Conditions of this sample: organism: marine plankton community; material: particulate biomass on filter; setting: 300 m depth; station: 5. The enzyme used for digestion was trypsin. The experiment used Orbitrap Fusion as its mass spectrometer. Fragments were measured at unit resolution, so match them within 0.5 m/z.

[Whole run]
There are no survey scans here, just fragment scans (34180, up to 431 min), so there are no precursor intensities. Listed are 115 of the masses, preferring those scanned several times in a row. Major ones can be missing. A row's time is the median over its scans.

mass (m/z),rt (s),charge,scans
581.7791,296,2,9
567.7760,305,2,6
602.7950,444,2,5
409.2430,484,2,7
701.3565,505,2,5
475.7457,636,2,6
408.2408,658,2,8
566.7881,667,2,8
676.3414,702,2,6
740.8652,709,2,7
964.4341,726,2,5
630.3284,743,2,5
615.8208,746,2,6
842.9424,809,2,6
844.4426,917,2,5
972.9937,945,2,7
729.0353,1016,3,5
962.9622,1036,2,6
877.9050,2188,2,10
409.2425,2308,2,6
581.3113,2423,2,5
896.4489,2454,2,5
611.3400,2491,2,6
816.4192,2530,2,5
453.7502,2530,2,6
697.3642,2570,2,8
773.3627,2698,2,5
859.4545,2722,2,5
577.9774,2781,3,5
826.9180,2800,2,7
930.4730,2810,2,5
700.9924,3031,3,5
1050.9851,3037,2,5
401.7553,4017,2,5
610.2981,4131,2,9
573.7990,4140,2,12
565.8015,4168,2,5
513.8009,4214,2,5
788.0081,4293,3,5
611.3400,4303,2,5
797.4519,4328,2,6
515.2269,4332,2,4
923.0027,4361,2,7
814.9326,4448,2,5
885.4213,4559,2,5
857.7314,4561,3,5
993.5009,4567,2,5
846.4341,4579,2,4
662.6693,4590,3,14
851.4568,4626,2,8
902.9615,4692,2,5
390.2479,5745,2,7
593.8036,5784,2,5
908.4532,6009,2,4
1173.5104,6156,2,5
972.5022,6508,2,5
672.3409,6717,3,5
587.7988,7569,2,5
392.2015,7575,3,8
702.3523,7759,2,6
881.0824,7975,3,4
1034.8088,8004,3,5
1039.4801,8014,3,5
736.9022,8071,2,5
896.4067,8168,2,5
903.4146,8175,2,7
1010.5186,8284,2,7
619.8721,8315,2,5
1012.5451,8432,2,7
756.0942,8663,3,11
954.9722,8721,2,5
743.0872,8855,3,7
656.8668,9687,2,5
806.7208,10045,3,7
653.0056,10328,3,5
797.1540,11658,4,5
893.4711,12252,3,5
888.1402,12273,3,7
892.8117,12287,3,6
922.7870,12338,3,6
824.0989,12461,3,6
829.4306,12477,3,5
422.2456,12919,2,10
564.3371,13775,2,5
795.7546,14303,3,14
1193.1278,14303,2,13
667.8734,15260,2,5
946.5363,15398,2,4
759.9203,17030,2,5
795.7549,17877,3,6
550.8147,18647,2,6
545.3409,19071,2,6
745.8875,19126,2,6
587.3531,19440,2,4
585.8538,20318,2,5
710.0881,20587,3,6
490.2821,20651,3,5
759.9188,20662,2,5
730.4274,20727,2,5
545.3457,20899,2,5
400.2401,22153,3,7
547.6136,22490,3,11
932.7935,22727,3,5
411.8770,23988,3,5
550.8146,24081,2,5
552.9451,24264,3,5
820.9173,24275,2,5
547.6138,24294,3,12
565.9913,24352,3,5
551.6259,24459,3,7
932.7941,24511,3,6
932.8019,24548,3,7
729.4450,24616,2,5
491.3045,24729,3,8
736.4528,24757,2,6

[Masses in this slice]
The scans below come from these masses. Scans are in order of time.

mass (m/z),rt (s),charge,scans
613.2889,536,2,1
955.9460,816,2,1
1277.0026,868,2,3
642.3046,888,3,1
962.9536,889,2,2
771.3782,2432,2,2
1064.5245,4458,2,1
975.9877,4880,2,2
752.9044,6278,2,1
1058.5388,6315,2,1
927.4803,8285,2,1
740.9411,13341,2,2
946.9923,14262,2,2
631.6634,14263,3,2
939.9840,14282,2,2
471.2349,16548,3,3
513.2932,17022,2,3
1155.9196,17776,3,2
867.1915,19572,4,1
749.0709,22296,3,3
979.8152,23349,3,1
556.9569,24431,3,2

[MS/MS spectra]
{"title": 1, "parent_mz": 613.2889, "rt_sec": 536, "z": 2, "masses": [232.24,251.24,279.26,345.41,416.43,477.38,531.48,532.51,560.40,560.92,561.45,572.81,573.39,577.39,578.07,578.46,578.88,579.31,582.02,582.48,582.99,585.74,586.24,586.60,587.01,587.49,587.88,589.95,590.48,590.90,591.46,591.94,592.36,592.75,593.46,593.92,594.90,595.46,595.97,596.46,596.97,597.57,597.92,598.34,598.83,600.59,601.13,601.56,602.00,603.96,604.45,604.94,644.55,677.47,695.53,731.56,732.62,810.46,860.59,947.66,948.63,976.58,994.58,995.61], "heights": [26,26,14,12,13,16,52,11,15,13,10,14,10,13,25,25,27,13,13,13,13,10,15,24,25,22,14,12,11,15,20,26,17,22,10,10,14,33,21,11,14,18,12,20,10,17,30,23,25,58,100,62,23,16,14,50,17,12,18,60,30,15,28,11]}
Peptide candidates: {"DYSESIDAIGR": "almost certain, 99%"}
Assigned peaks:
* 232.24 = y(2)
* 345.41 = y(3)
* 416.43 = y(4)
* 531.48 = y(5)
* 644.55 = y(6)
* 731.56 = y(7)
* 860.59 = y(8)
* 947.66 = y(9)
* 279.26 = b(2)
* 695.53 = b(6)
* 810.46 = b(7)
* 994.58 = b(9)
* 477.38 = b(4)-H2O
* 677.47 = b(6)-H2O
* 976.58 = b(9)-H2O
* 251.24 = a(2)
* 604.45 = parent-H2O²⁺
* 532.51 = y(5) iso1
* 732.62 = y(7) iso1
* 948.63 = y(9) iso1
* 995.61 = b(9) iso1

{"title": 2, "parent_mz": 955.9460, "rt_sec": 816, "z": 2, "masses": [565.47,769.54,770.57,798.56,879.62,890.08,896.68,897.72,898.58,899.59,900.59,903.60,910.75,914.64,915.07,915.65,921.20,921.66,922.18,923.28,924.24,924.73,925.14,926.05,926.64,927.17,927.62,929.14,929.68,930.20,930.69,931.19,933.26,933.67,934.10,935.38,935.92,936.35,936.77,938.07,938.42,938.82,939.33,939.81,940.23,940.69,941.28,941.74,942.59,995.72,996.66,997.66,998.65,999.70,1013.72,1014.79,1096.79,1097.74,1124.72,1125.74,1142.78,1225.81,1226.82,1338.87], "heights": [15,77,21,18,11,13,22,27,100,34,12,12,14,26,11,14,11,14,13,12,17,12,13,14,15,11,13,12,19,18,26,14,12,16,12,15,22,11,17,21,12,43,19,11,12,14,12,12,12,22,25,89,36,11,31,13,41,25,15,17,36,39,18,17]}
Peptide candidates: not identified

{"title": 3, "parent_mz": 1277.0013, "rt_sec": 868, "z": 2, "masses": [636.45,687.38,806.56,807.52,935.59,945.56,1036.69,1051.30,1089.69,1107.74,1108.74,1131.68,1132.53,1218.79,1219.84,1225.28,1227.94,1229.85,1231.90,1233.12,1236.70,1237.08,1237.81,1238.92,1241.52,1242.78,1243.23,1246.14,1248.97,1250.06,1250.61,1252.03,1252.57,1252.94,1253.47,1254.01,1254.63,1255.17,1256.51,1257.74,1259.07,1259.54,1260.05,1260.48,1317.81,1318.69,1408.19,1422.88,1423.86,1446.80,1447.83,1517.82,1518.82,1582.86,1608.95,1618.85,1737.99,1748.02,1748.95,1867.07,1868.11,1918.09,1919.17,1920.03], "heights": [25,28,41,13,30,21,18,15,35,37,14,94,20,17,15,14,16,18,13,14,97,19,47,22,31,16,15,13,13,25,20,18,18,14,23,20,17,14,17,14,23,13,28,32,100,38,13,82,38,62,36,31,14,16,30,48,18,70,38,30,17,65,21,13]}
Peptide candidates: {"DYEEVGIETAEGEGEEEGYGDEF": "almost certain, 99%"}
Assigned peaks:
* 687.38 = y(6)
* 945.56 = y(8)
* 1131.68 = y(10)
* 1260.48 = y(11)
* 1317.81 = y(12)
* 1446.80 = y(13)
* 1517.82 = y(14)
* 1618.85 = y(15)
* 1748.02 = y(16)
* 1918.09 = y(18)
* 636.45 = b(5)
* 806.56 = b(7)
* 935.59 = b(8)
* 1036.69 = b(9)
* 1107.74 = b(10)
* 1236.70 = b(11)
* 1422.88 = b(13)
* 1608.95 = b(15)
* 1737.99 = b(16)
* 1867.07 = b(17)
* 1242.78 = y(11)-H2O
* 1089.69 = b(10)-H2O
* 1218.79 = b(11)-H2O
* 807.52 = b(7) iso1
* 1108.74 = b(10) iso1
* 1132.53 = y(10) iso1
* 1219.84 = b(11)-H2O iso1
* 1318.69 = y(12) iso1
* 1423.86 = b(13) iso1
* 1447.83 = y(13) iso1
* 1518.82 = y(14) iso1
* 1748.95 = y(16) iso1
* 1868.11 = b(17) iso1
* 1919.17 = y(18) iso1

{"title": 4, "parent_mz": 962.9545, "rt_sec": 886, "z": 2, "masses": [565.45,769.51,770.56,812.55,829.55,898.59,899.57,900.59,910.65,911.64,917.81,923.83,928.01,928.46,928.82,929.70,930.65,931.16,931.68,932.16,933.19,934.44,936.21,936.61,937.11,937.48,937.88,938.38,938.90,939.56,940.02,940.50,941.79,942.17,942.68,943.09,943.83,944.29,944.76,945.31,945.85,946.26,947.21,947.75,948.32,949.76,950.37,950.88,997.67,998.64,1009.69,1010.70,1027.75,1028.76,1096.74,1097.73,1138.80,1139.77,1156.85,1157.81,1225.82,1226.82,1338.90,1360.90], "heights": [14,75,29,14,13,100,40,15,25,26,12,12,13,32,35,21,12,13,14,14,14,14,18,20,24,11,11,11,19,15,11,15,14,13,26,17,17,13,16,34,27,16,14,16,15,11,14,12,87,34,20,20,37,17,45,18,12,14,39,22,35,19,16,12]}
Peptide candidates: not identified

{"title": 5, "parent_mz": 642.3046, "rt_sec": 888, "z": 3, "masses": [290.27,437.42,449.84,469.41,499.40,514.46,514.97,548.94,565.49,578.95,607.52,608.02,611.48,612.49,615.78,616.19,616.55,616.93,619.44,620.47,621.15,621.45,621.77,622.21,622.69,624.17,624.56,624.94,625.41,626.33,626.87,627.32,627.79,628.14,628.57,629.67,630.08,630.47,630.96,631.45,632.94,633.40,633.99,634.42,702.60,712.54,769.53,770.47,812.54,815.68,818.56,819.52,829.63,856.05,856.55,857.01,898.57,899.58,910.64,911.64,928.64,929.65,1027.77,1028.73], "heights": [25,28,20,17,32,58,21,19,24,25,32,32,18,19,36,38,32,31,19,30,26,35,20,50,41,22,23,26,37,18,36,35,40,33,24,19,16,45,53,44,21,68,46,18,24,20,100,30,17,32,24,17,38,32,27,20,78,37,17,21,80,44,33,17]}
Peptide candidates: {"(me2)-SLENELDVVEGM(ox)QFDR": "highly likely, 90%"}
Assigned peaks:
* 290.27 = y(2)
* 437.42 = y(3)
* 565.49 = y(4)
* 712.54 = y(5)
* 769.53 = y(6)
* 898.57 = y(7)
* 449.84 = y(7)²⁺
* 499.40 = y(8)²⁺
* 548.94 = y(9)²⁺
* 829.63 = b(7)
* 928.64 = b(8)
* 1027.77 = b(9)
* 514.46 = b(9)²⁺
* 578.95 = b(10)²⁺
* 607.52 = b(11)²⁺
* 818.56 = b(14)²⁺
* 812.54 = b(7)-NH3
* 910.64 = b(8)-H2O
* 911.64 = b(8)-NH3
* 770.47 = y(6) iso1
* 899.58 = y(7) iso1
* 929.65 = b(8) iso1
* 1028.73 = b(9) iso1

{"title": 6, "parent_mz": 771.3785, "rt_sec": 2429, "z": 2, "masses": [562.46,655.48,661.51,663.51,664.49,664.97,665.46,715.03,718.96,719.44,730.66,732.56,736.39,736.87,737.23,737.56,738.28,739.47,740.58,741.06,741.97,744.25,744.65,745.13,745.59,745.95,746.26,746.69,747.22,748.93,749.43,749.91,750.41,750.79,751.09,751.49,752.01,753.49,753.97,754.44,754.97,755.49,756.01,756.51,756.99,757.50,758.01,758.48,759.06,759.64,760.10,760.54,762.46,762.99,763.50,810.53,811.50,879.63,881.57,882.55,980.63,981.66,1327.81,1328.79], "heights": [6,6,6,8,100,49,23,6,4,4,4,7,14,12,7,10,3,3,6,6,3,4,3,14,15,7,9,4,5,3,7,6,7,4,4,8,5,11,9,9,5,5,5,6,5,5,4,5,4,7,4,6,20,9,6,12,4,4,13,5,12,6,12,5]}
Peptide candidates: unassigned

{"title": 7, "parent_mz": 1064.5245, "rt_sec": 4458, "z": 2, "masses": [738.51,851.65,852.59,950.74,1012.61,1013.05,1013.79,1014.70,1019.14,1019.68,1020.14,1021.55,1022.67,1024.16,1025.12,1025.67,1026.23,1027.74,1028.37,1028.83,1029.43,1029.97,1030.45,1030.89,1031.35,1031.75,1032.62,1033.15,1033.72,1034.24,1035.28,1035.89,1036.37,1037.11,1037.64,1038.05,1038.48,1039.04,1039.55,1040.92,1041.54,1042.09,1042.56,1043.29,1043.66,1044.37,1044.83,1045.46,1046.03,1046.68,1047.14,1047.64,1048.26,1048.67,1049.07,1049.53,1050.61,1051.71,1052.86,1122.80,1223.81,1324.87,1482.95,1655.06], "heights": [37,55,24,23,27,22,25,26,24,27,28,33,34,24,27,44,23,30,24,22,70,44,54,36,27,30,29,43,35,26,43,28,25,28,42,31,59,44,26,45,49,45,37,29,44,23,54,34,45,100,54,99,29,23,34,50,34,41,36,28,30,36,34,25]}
Peptide candidates: {"(me2)-TSDAAGDGTTTATVLAESIYR": "about even, 40%"}
Assigned peaks:
* 738.51 = y(6)
* 851.65 = y(7)
* 950.74 = y(8)
* 1051.71 = y(9)
* 1122.80 = y(10)
* 1223.81 = y(11)
* 1324.87 = y(12)
* 1482.95 = y(14)
* 1655.06 = y(16)
* 852.59 = y(7) iso1

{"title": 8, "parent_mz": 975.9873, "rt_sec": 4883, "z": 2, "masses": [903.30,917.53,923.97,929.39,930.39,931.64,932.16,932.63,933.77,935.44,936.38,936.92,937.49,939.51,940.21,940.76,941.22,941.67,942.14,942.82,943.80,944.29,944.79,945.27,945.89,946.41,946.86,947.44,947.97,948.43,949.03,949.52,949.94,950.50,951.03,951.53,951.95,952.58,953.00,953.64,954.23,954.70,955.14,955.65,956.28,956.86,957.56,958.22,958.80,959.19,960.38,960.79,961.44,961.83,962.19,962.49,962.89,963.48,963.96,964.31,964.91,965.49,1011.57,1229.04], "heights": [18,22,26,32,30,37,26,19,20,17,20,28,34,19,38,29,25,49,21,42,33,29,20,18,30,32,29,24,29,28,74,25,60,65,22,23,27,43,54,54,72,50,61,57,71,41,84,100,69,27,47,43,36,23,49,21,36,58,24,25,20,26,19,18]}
Peptide candidates: no peptide assigned

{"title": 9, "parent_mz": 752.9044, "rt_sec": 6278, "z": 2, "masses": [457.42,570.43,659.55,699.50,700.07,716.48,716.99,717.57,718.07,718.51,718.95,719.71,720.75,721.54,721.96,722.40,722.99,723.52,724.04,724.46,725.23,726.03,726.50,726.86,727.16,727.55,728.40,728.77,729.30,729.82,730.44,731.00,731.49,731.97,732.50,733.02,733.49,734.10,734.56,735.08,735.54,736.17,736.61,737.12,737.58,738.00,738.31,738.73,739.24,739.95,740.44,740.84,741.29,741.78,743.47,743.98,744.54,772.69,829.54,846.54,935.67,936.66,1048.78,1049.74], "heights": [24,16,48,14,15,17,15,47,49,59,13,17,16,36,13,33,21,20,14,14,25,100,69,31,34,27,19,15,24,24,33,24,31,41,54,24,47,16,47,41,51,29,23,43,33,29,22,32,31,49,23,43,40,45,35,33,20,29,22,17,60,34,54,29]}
Peptide candidates: {"NDNIIYIGDLVQK": "highly likely, 90%"}
Assigned peaks:
* 659.55 = y(6)
* 772.69 = y(7)
* 935.67 = y(8)
* 1048.78 = y(9)
* 457.42 = b(4)
* 570.43 = b(5)
* 846.54 = b(7)
* 716.48 = b(6)-NH3
* 829.54 = b(7)-NH3
* 743.98 = parent-H2O²⁺
* 936.66 = y(8) iso1
* 1049.74 = y(9) iso1

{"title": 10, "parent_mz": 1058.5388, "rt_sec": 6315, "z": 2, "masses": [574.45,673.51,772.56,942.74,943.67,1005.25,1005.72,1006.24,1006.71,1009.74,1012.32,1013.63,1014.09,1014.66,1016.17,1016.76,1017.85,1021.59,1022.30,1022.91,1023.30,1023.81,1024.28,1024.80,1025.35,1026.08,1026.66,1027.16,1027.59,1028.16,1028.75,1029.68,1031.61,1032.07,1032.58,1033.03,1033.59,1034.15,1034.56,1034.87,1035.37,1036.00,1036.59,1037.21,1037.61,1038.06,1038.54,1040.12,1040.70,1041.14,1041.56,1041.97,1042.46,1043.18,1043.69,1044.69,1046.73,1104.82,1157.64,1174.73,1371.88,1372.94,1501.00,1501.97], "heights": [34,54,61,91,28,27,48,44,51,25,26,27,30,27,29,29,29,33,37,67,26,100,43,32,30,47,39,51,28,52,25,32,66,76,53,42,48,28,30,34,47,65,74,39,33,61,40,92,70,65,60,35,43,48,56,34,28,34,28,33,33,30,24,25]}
Peptide candidates: {"GM(ox)ALNLETDNVGIVVLGNDR": "highly likely, 90%"}
Assigned peaks:
* 574.45 = y(5)
* 673.51 = y(6)
* 772.56 = y(7)
* 942.74 = y(9)
* 1371.88 = y(13)
* 1501.00 = y(14)
* 1174.73 = b(11)
* 1157.64 = b(11)-NH3
* 1372.94 = y(13) iso1
* 1501.97 = y(14) iso1

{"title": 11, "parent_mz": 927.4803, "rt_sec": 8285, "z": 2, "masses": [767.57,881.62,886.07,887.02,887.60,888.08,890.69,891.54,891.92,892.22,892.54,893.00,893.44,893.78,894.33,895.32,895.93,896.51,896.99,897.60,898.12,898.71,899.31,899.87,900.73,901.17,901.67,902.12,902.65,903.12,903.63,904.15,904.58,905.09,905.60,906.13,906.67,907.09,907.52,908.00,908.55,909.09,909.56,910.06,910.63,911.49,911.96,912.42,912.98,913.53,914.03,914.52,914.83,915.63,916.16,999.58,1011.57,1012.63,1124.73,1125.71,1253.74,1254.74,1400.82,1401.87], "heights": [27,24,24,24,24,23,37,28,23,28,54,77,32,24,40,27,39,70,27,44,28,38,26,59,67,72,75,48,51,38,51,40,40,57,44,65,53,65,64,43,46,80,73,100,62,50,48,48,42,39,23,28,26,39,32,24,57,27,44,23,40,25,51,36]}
Peptide candidates: {"ILQVFELDEYTNELK": "highly likely, 90%"}
Assigned peaks:
* 767.57 = y(6)
* 896.51 = y(7)
* 1011.57 = y(8)
* 1124.73 = y(9)
* 1253.74 = y(10)
* 1400.82 = y(11)
* 1012.63 = y(8) iso1
* 1125.71 = y(9) iso1
* 1254.74 = y(10) iso1
* 1401.87 = y(11) iso1

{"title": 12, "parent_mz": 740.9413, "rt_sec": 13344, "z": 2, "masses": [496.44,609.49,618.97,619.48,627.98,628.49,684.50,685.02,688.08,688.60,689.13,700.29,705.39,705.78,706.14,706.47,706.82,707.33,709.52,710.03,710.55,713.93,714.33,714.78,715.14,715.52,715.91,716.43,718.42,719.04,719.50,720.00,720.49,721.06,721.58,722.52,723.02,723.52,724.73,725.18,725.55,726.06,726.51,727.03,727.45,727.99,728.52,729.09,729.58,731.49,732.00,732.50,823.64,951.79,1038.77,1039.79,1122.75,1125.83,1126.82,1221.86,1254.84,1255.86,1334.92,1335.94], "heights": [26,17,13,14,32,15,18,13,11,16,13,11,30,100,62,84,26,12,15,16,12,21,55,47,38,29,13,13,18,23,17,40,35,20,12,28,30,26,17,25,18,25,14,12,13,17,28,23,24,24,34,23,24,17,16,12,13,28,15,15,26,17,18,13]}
Peptide candidates: {"ILESSQTLLHVLK": "almost certain, 99%"}
Assigned peaks:
* 496.44 = y(4)
* 609.49 = y(5)
* 722.52 = y(6)
* 823.64 = y(7)
* 951.79 = y(8)
* 1038.77 = y(9)
* 1125.83 = y(10)
* 1254.84 = y(11)
* 627.98 = y(11)²⁺
* 684.50 = y(12)²⁺
* 1122.75 = b(10)
* 1221.86 = b(11)
* 1334.92 = b(12)
* 732.00 = parent-H2O²⁺
* 1039.79 = y(9) iso1
* 1126.82 = y(10) iso1
* 1255.86 = y(11) iso1
* 1335.94 = b(12) iso1

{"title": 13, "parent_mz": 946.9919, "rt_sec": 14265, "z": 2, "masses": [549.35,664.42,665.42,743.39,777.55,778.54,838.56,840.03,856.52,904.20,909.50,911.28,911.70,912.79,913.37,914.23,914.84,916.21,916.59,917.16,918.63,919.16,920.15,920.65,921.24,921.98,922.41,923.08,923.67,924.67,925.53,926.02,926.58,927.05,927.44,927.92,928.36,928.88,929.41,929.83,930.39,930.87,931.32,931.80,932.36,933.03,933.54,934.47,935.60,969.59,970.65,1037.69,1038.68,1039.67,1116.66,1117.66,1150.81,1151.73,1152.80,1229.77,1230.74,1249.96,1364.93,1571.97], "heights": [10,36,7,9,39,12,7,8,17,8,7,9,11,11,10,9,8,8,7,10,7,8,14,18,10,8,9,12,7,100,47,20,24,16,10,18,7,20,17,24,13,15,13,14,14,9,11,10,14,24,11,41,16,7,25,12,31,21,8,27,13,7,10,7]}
Peptide candidates: {"(me2)-DAEGQDVLLFIDNIFR": "highly likely, 90%"}
Assigned peaks:
* 549.35 = y(4)
* 664.42 = y(5)
* 777.55 = y(6)
* 924.67 = y(7)
* 1037.69 = y(8)
* 1150.81 = y(9)
* 1249.96 = y(10)
* 1364.93 = y(11)
* 840.03 = y(14)²⁺
* 743.39 = b(7)
* 856.52 = b(8)
* 969.59 = b(9)
* 1116.66 = b(10)
* 1229.77 = b(11)
* 1571.97 = b(14)
* 838.56 = b(8)-H2O
* 665.42 = y(5) iso1
* 778.54 = y(6) iso1
* 925.53 = y(7) iso1
* 970.65 = b(9) iso1
* 1038.68 = y(8) iso1
* 1117.66 = b(10) iso1
* 1151.73 = y(9) iso1
* 1230.74 = b(11) iso1

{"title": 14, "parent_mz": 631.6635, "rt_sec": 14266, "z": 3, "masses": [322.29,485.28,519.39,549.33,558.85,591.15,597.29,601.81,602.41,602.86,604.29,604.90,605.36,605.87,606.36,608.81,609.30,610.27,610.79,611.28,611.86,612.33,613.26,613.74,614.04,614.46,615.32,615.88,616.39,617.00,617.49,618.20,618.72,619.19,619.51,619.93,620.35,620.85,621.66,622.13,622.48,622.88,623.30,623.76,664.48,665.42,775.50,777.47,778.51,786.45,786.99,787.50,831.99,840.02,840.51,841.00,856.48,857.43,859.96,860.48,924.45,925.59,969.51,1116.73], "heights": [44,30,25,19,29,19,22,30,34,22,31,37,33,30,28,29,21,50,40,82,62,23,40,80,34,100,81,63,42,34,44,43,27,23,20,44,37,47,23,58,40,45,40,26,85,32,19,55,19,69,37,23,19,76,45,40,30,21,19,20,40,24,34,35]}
Same neutral mass as scan 13, at another charge and at about the same time. Recurring here: that scan's b(8), b(9), b(10), y(4), y(5), y(6), y(7) and y(14)²⁺.
Peptide candidates: {"(me2)-DAEGQDVLLFIDNIFR": "highly likely, 90%"}
Assigned peaks:
* 322.29 = y(2)
* 549.33 = y(4)
* 664.48 = y(5)
* 777.47 = y(6)
* 924.45 = y(7)
* 519.39 = y(8)²⁺
* 775.50 = y(13)²⁺
* 840.02 = y(14)²⁺
* 856.48 = b(8)
* 969.51 = b(9)
* 485.28 = b(9)²⁺
* 1116.73 = b(10)
* 558.85 = b(10)²⁺
* 786.45 = b(14)²⁺
* 859.96 = b(15)²⁺
* 665.42 = y(5) iso1
* 778.51 = y(6) iso1
* 857.43 = b(8) iso1
* 925.59 = y(7) iso1

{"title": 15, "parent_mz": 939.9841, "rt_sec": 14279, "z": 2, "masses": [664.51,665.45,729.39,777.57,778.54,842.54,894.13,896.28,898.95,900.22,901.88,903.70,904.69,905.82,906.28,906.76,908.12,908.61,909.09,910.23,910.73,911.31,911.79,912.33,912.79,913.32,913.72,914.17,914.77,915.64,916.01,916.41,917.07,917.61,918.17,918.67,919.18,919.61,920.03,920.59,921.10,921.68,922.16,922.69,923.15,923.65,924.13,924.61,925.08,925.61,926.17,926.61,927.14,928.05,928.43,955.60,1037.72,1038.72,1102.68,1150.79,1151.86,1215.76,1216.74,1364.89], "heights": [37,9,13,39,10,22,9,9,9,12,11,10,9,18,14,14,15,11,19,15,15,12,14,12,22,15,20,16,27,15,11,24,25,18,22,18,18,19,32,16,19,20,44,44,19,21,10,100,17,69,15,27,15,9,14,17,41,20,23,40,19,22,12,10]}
Peptide candidates: unidentified

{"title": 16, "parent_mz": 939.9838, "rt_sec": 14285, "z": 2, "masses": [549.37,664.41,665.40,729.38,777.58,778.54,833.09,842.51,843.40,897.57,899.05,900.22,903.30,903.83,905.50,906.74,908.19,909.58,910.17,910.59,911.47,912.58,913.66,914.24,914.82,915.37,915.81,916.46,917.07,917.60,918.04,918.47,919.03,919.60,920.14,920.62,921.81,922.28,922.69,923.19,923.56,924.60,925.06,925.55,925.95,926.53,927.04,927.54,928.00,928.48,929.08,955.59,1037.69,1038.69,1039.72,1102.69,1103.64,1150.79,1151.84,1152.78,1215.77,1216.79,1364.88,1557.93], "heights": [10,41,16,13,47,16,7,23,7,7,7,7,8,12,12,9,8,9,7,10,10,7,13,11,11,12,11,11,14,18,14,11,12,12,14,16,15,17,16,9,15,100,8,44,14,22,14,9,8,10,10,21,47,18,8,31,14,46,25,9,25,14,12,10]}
Peptide candidates: not identified

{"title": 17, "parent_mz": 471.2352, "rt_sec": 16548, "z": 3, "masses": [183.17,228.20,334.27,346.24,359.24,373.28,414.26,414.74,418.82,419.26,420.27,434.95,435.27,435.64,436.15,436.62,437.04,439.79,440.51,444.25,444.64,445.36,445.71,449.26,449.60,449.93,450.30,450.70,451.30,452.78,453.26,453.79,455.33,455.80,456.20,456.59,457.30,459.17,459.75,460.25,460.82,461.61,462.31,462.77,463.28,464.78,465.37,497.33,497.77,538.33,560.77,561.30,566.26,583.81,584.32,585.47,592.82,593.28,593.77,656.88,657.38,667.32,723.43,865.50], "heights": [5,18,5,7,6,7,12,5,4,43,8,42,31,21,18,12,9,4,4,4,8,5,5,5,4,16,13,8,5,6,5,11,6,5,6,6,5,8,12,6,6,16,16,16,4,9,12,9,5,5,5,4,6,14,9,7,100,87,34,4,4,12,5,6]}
Peptide candidates: {"VKPFIC(cam)TM(ox)PM(ox)R": "about even, 50%", "VKPFIC(cam)TM(ox)P(ox)MR": "less likely, 20%"}
The site of the modification is ambiguous.
Assigned peaks (top candidate):
* 419.26 = y(3)
* 566.26 = y(4)
* 667.32 = y(5)
* 334.27 = y(5)²⁺
* 414.26 = y(6)²⁺
* 592.82 = y(9)²⁺
* 656.88 = y(10)²⁺
* 228.20 = b(2)
* 373.28 = b(6)²⁺
* 497.33 = b(8)²⁺
* 583.81 = y(9)-H2O²⁺
* 455.33 = b(4)-NH3
* 465.37 = parent-H2O³⁺
* 420.27 = y(3) iso1

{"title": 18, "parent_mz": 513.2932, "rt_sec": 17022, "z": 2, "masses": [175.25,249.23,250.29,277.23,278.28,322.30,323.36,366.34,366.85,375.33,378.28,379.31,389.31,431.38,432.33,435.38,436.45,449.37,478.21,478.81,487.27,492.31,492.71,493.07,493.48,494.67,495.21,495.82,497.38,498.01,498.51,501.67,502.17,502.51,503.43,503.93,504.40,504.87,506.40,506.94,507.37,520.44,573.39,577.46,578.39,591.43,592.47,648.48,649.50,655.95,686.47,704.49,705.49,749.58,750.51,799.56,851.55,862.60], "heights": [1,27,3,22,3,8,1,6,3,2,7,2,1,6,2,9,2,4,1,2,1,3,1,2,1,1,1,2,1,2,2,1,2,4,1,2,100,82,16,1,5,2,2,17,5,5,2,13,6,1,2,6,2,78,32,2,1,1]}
Peptide candidates: {"YLTAAALFR": "almost certain, 99%"}
Assigned peaks:
* 322.30 = y(2)
* 435.38 = y(3)
* 506.40 = y(4)
* 577.46 = y(5)
* 648.48 = y(6)
* 749.58 = y(7)
* 375.33 = y(7)²⁺
* 277.23 = b(2)
* 378.28 = b(3)
* 449.37 = b(4)
* 591.43 = b(6)
* 704.49 = b(7)
* 431.38 = b(4)-H2O
* 502.51 = b(5)-H2O
* 573.39 = b(6)-H2O
* 249.23 = a(2)
* 504.40 = parent-H2O²⁺
* 379.31 = b(3) iso1
* 432.33 = b(4)-H2O iso1
* 436.45 = y(3) iso1
* 503.43 = b(5)-H2O iso1
* 578.39 = y(5) iso1
* 592.47 = b(6) iso1
* 649.50 = y(6) iso1
* 705.49 = b(7) iso1
* 750.51 = y(7) iso1

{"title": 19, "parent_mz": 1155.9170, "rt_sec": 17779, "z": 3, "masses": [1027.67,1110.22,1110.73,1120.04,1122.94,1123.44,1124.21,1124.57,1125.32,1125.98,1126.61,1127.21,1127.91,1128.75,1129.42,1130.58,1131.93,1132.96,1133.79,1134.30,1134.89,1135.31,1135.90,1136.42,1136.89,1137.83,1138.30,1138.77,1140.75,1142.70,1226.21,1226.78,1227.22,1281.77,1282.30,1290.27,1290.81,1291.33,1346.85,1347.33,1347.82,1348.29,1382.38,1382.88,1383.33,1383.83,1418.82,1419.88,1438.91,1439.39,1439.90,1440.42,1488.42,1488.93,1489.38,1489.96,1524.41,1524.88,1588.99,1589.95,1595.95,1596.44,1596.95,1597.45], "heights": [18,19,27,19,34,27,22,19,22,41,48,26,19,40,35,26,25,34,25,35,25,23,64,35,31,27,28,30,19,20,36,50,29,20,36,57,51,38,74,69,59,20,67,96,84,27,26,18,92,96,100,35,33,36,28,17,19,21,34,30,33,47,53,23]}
Peptide candidates: {"FQGSAVLALQEASEAYLVGLFEDTNLC(cam)AIHAK": "highly likely, 90%"}
Assigned peaks:
* 1027.67 = y(9)
* 1142.70 = y(10)
* 1418.82 = y(12)
* 1588.99 = y(14)
* 1125.98 = y(20)²⁺
* 1226.21 = y(22)²⁺
* 1290.27 = y(23)²⁺
* 1346.85 = y(24)²⁺
* 1382.38 = y(25)²⁺
* 1438.91 = y(26)²⁺
* 1488.42 = y(27)²⁺
* 1595.95 = y(30)²⁺
* 1419.88 = y(12) iso1
* 1589.95 = y(14) iso1

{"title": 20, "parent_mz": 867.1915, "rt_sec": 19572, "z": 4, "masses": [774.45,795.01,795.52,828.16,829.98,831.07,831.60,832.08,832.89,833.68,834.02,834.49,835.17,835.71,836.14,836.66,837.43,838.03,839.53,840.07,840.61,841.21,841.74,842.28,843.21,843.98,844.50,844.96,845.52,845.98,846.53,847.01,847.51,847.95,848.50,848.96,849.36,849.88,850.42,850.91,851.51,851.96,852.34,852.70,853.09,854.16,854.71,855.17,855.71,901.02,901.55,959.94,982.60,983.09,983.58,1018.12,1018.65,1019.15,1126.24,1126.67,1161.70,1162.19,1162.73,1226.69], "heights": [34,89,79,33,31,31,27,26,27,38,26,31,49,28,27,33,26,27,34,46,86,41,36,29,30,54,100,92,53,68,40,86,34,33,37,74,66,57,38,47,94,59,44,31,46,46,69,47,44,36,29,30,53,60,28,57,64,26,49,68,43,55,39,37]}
Peptide candidates: {"FQGSAVLALQEASEAYLVGLFEDTNLC(cam)AIHAK": "highly likely, 90%"}
Assigned peaks:
* 901.02 = y(16)²⁺
* 982.60 = y(17)²⁺
* 1018.12 = y(18)²⁺
* 1126.24 = y(20)²⁺
* 1161.70 = y(21)²⁺
* 774.45 = b(8)
* 833.68 = b(16)²⁺

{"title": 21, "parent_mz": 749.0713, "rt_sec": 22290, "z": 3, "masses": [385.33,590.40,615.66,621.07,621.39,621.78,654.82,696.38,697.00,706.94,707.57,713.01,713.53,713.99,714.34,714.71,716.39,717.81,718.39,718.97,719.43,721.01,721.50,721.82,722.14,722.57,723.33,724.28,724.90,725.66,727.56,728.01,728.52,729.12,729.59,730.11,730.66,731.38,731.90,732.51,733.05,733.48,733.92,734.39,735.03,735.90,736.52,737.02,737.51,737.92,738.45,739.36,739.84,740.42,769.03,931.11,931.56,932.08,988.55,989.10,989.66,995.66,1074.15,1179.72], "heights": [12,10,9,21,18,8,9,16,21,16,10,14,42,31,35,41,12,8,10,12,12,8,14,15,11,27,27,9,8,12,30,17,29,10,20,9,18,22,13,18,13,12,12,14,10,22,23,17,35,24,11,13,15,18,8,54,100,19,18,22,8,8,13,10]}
Peptide candidates: none found

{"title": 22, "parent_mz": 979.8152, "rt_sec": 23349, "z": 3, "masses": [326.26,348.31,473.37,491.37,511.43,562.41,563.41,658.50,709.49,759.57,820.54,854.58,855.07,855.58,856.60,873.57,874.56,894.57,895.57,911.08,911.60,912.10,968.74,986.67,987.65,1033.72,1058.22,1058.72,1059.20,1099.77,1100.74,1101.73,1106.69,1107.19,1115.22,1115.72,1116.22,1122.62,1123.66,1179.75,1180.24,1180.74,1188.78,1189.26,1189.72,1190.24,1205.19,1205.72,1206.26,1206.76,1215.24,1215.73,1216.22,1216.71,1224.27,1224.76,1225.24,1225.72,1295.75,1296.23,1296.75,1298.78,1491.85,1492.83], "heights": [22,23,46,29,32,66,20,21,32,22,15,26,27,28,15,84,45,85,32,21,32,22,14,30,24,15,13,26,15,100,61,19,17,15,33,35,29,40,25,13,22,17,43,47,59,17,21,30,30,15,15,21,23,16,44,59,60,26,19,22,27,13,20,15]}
Peptide candidates: {"(ac)-AETFAFNADIQQLM(ox)SLIINTFYSNK": "almost certain, 99%"}
Assigned peaks:
* 348.31 = y(3)
* 511.43 = y(4)
* 658.50 = y(5)
* 759.57 = y(6)
* 873.57 = y(7)
* 986.67 = y(8)
* 1099.77 = y(9)
* 1058.22 = y(18)²⁺
* 1115.22 = y(19)²⁺
* 1188.78 = y(20)²⁺
* 1224.27 = y(21)²⁺
* 491.37 = b(4)
* 562.41 = b(5)
* 709.49 = b(6)
* 894.57 = b(8)
* 1122.62 = b(10)
* 1491.85 = b(13)
* 1295.75 = b(22)²⁺
* 855.58 = y(7)-H2O
* 1179.75 = y(20)-H2O²⁺
* 1215.24 = y(21)-H2O²⁺
* 326.26 = b(3)-H2O
* 473.37 = b(4)-H2O
* 854.58 = b(15)-H2O²⁺
* 911.08 = b(16)-H2O²⁺
* 563.41 = b(5) iso1
* 856.60 = y(7)-H2O iso1
* 874.56 = y(7) iso1
* 895.57 = b(8) iso1
* 987.65 = y(8) iso1
* 1100.74 = y(9) iso1
* 1123.66 = b(10) iso1
* 1492.83 = b(13) iso1

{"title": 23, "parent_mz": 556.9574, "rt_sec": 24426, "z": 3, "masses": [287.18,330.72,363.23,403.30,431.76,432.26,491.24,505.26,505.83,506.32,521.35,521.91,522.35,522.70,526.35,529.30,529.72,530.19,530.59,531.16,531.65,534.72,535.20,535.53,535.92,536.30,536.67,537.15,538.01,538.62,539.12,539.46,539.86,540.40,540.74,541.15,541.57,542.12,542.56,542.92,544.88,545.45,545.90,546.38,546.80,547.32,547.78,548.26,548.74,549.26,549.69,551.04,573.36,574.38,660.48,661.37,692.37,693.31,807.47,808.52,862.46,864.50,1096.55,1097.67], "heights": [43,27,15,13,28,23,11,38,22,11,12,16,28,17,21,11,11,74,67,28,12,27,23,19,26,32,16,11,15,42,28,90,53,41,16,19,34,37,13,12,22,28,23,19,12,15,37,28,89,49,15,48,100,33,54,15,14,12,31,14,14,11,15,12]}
Peptide candidates: no confident match

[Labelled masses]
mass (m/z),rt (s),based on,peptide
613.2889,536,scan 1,DYSESIDAIGR
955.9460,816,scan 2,not assigned
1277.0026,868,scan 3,DYEEVGIETAEGEGEEEGYGDEF
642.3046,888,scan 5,(me2)-SLENELDVVEGM(ox)QFDR
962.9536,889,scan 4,not assigned
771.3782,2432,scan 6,not assigned
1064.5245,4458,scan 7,(me2)-TSDAAGDGTTTATVLAESIYR (only a guess)
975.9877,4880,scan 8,not assigned
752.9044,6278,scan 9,NDNIIYIGDLVQK
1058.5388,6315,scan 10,GM(ox)ALNLETDNVGIVVLGNDR
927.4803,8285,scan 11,ILQVFELDEYTNELK
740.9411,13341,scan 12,ILESSQTLLHVLK
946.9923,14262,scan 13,(me2)-DAEGQDVLLFIDNIFR
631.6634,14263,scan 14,(me2)-DAEGQDVLLFIDNIFR
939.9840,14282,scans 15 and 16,not assigned
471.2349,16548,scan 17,VKPFIC(cam)TM(ox)PM(ox)R (uncertain)
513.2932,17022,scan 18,YLTAAALFR
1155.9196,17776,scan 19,FQGSAVLALQEASEAYLVGLFEDTNLC(cam)AIHAK
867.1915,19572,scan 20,FQGSAVLALQEASEAYLVGLFEDTNLC(cam)AIHAK
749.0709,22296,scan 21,not assigned
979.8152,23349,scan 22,(ac)-AETFAFNADIQQLM(ox)SLIINTFYSNK
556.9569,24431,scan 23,not assigned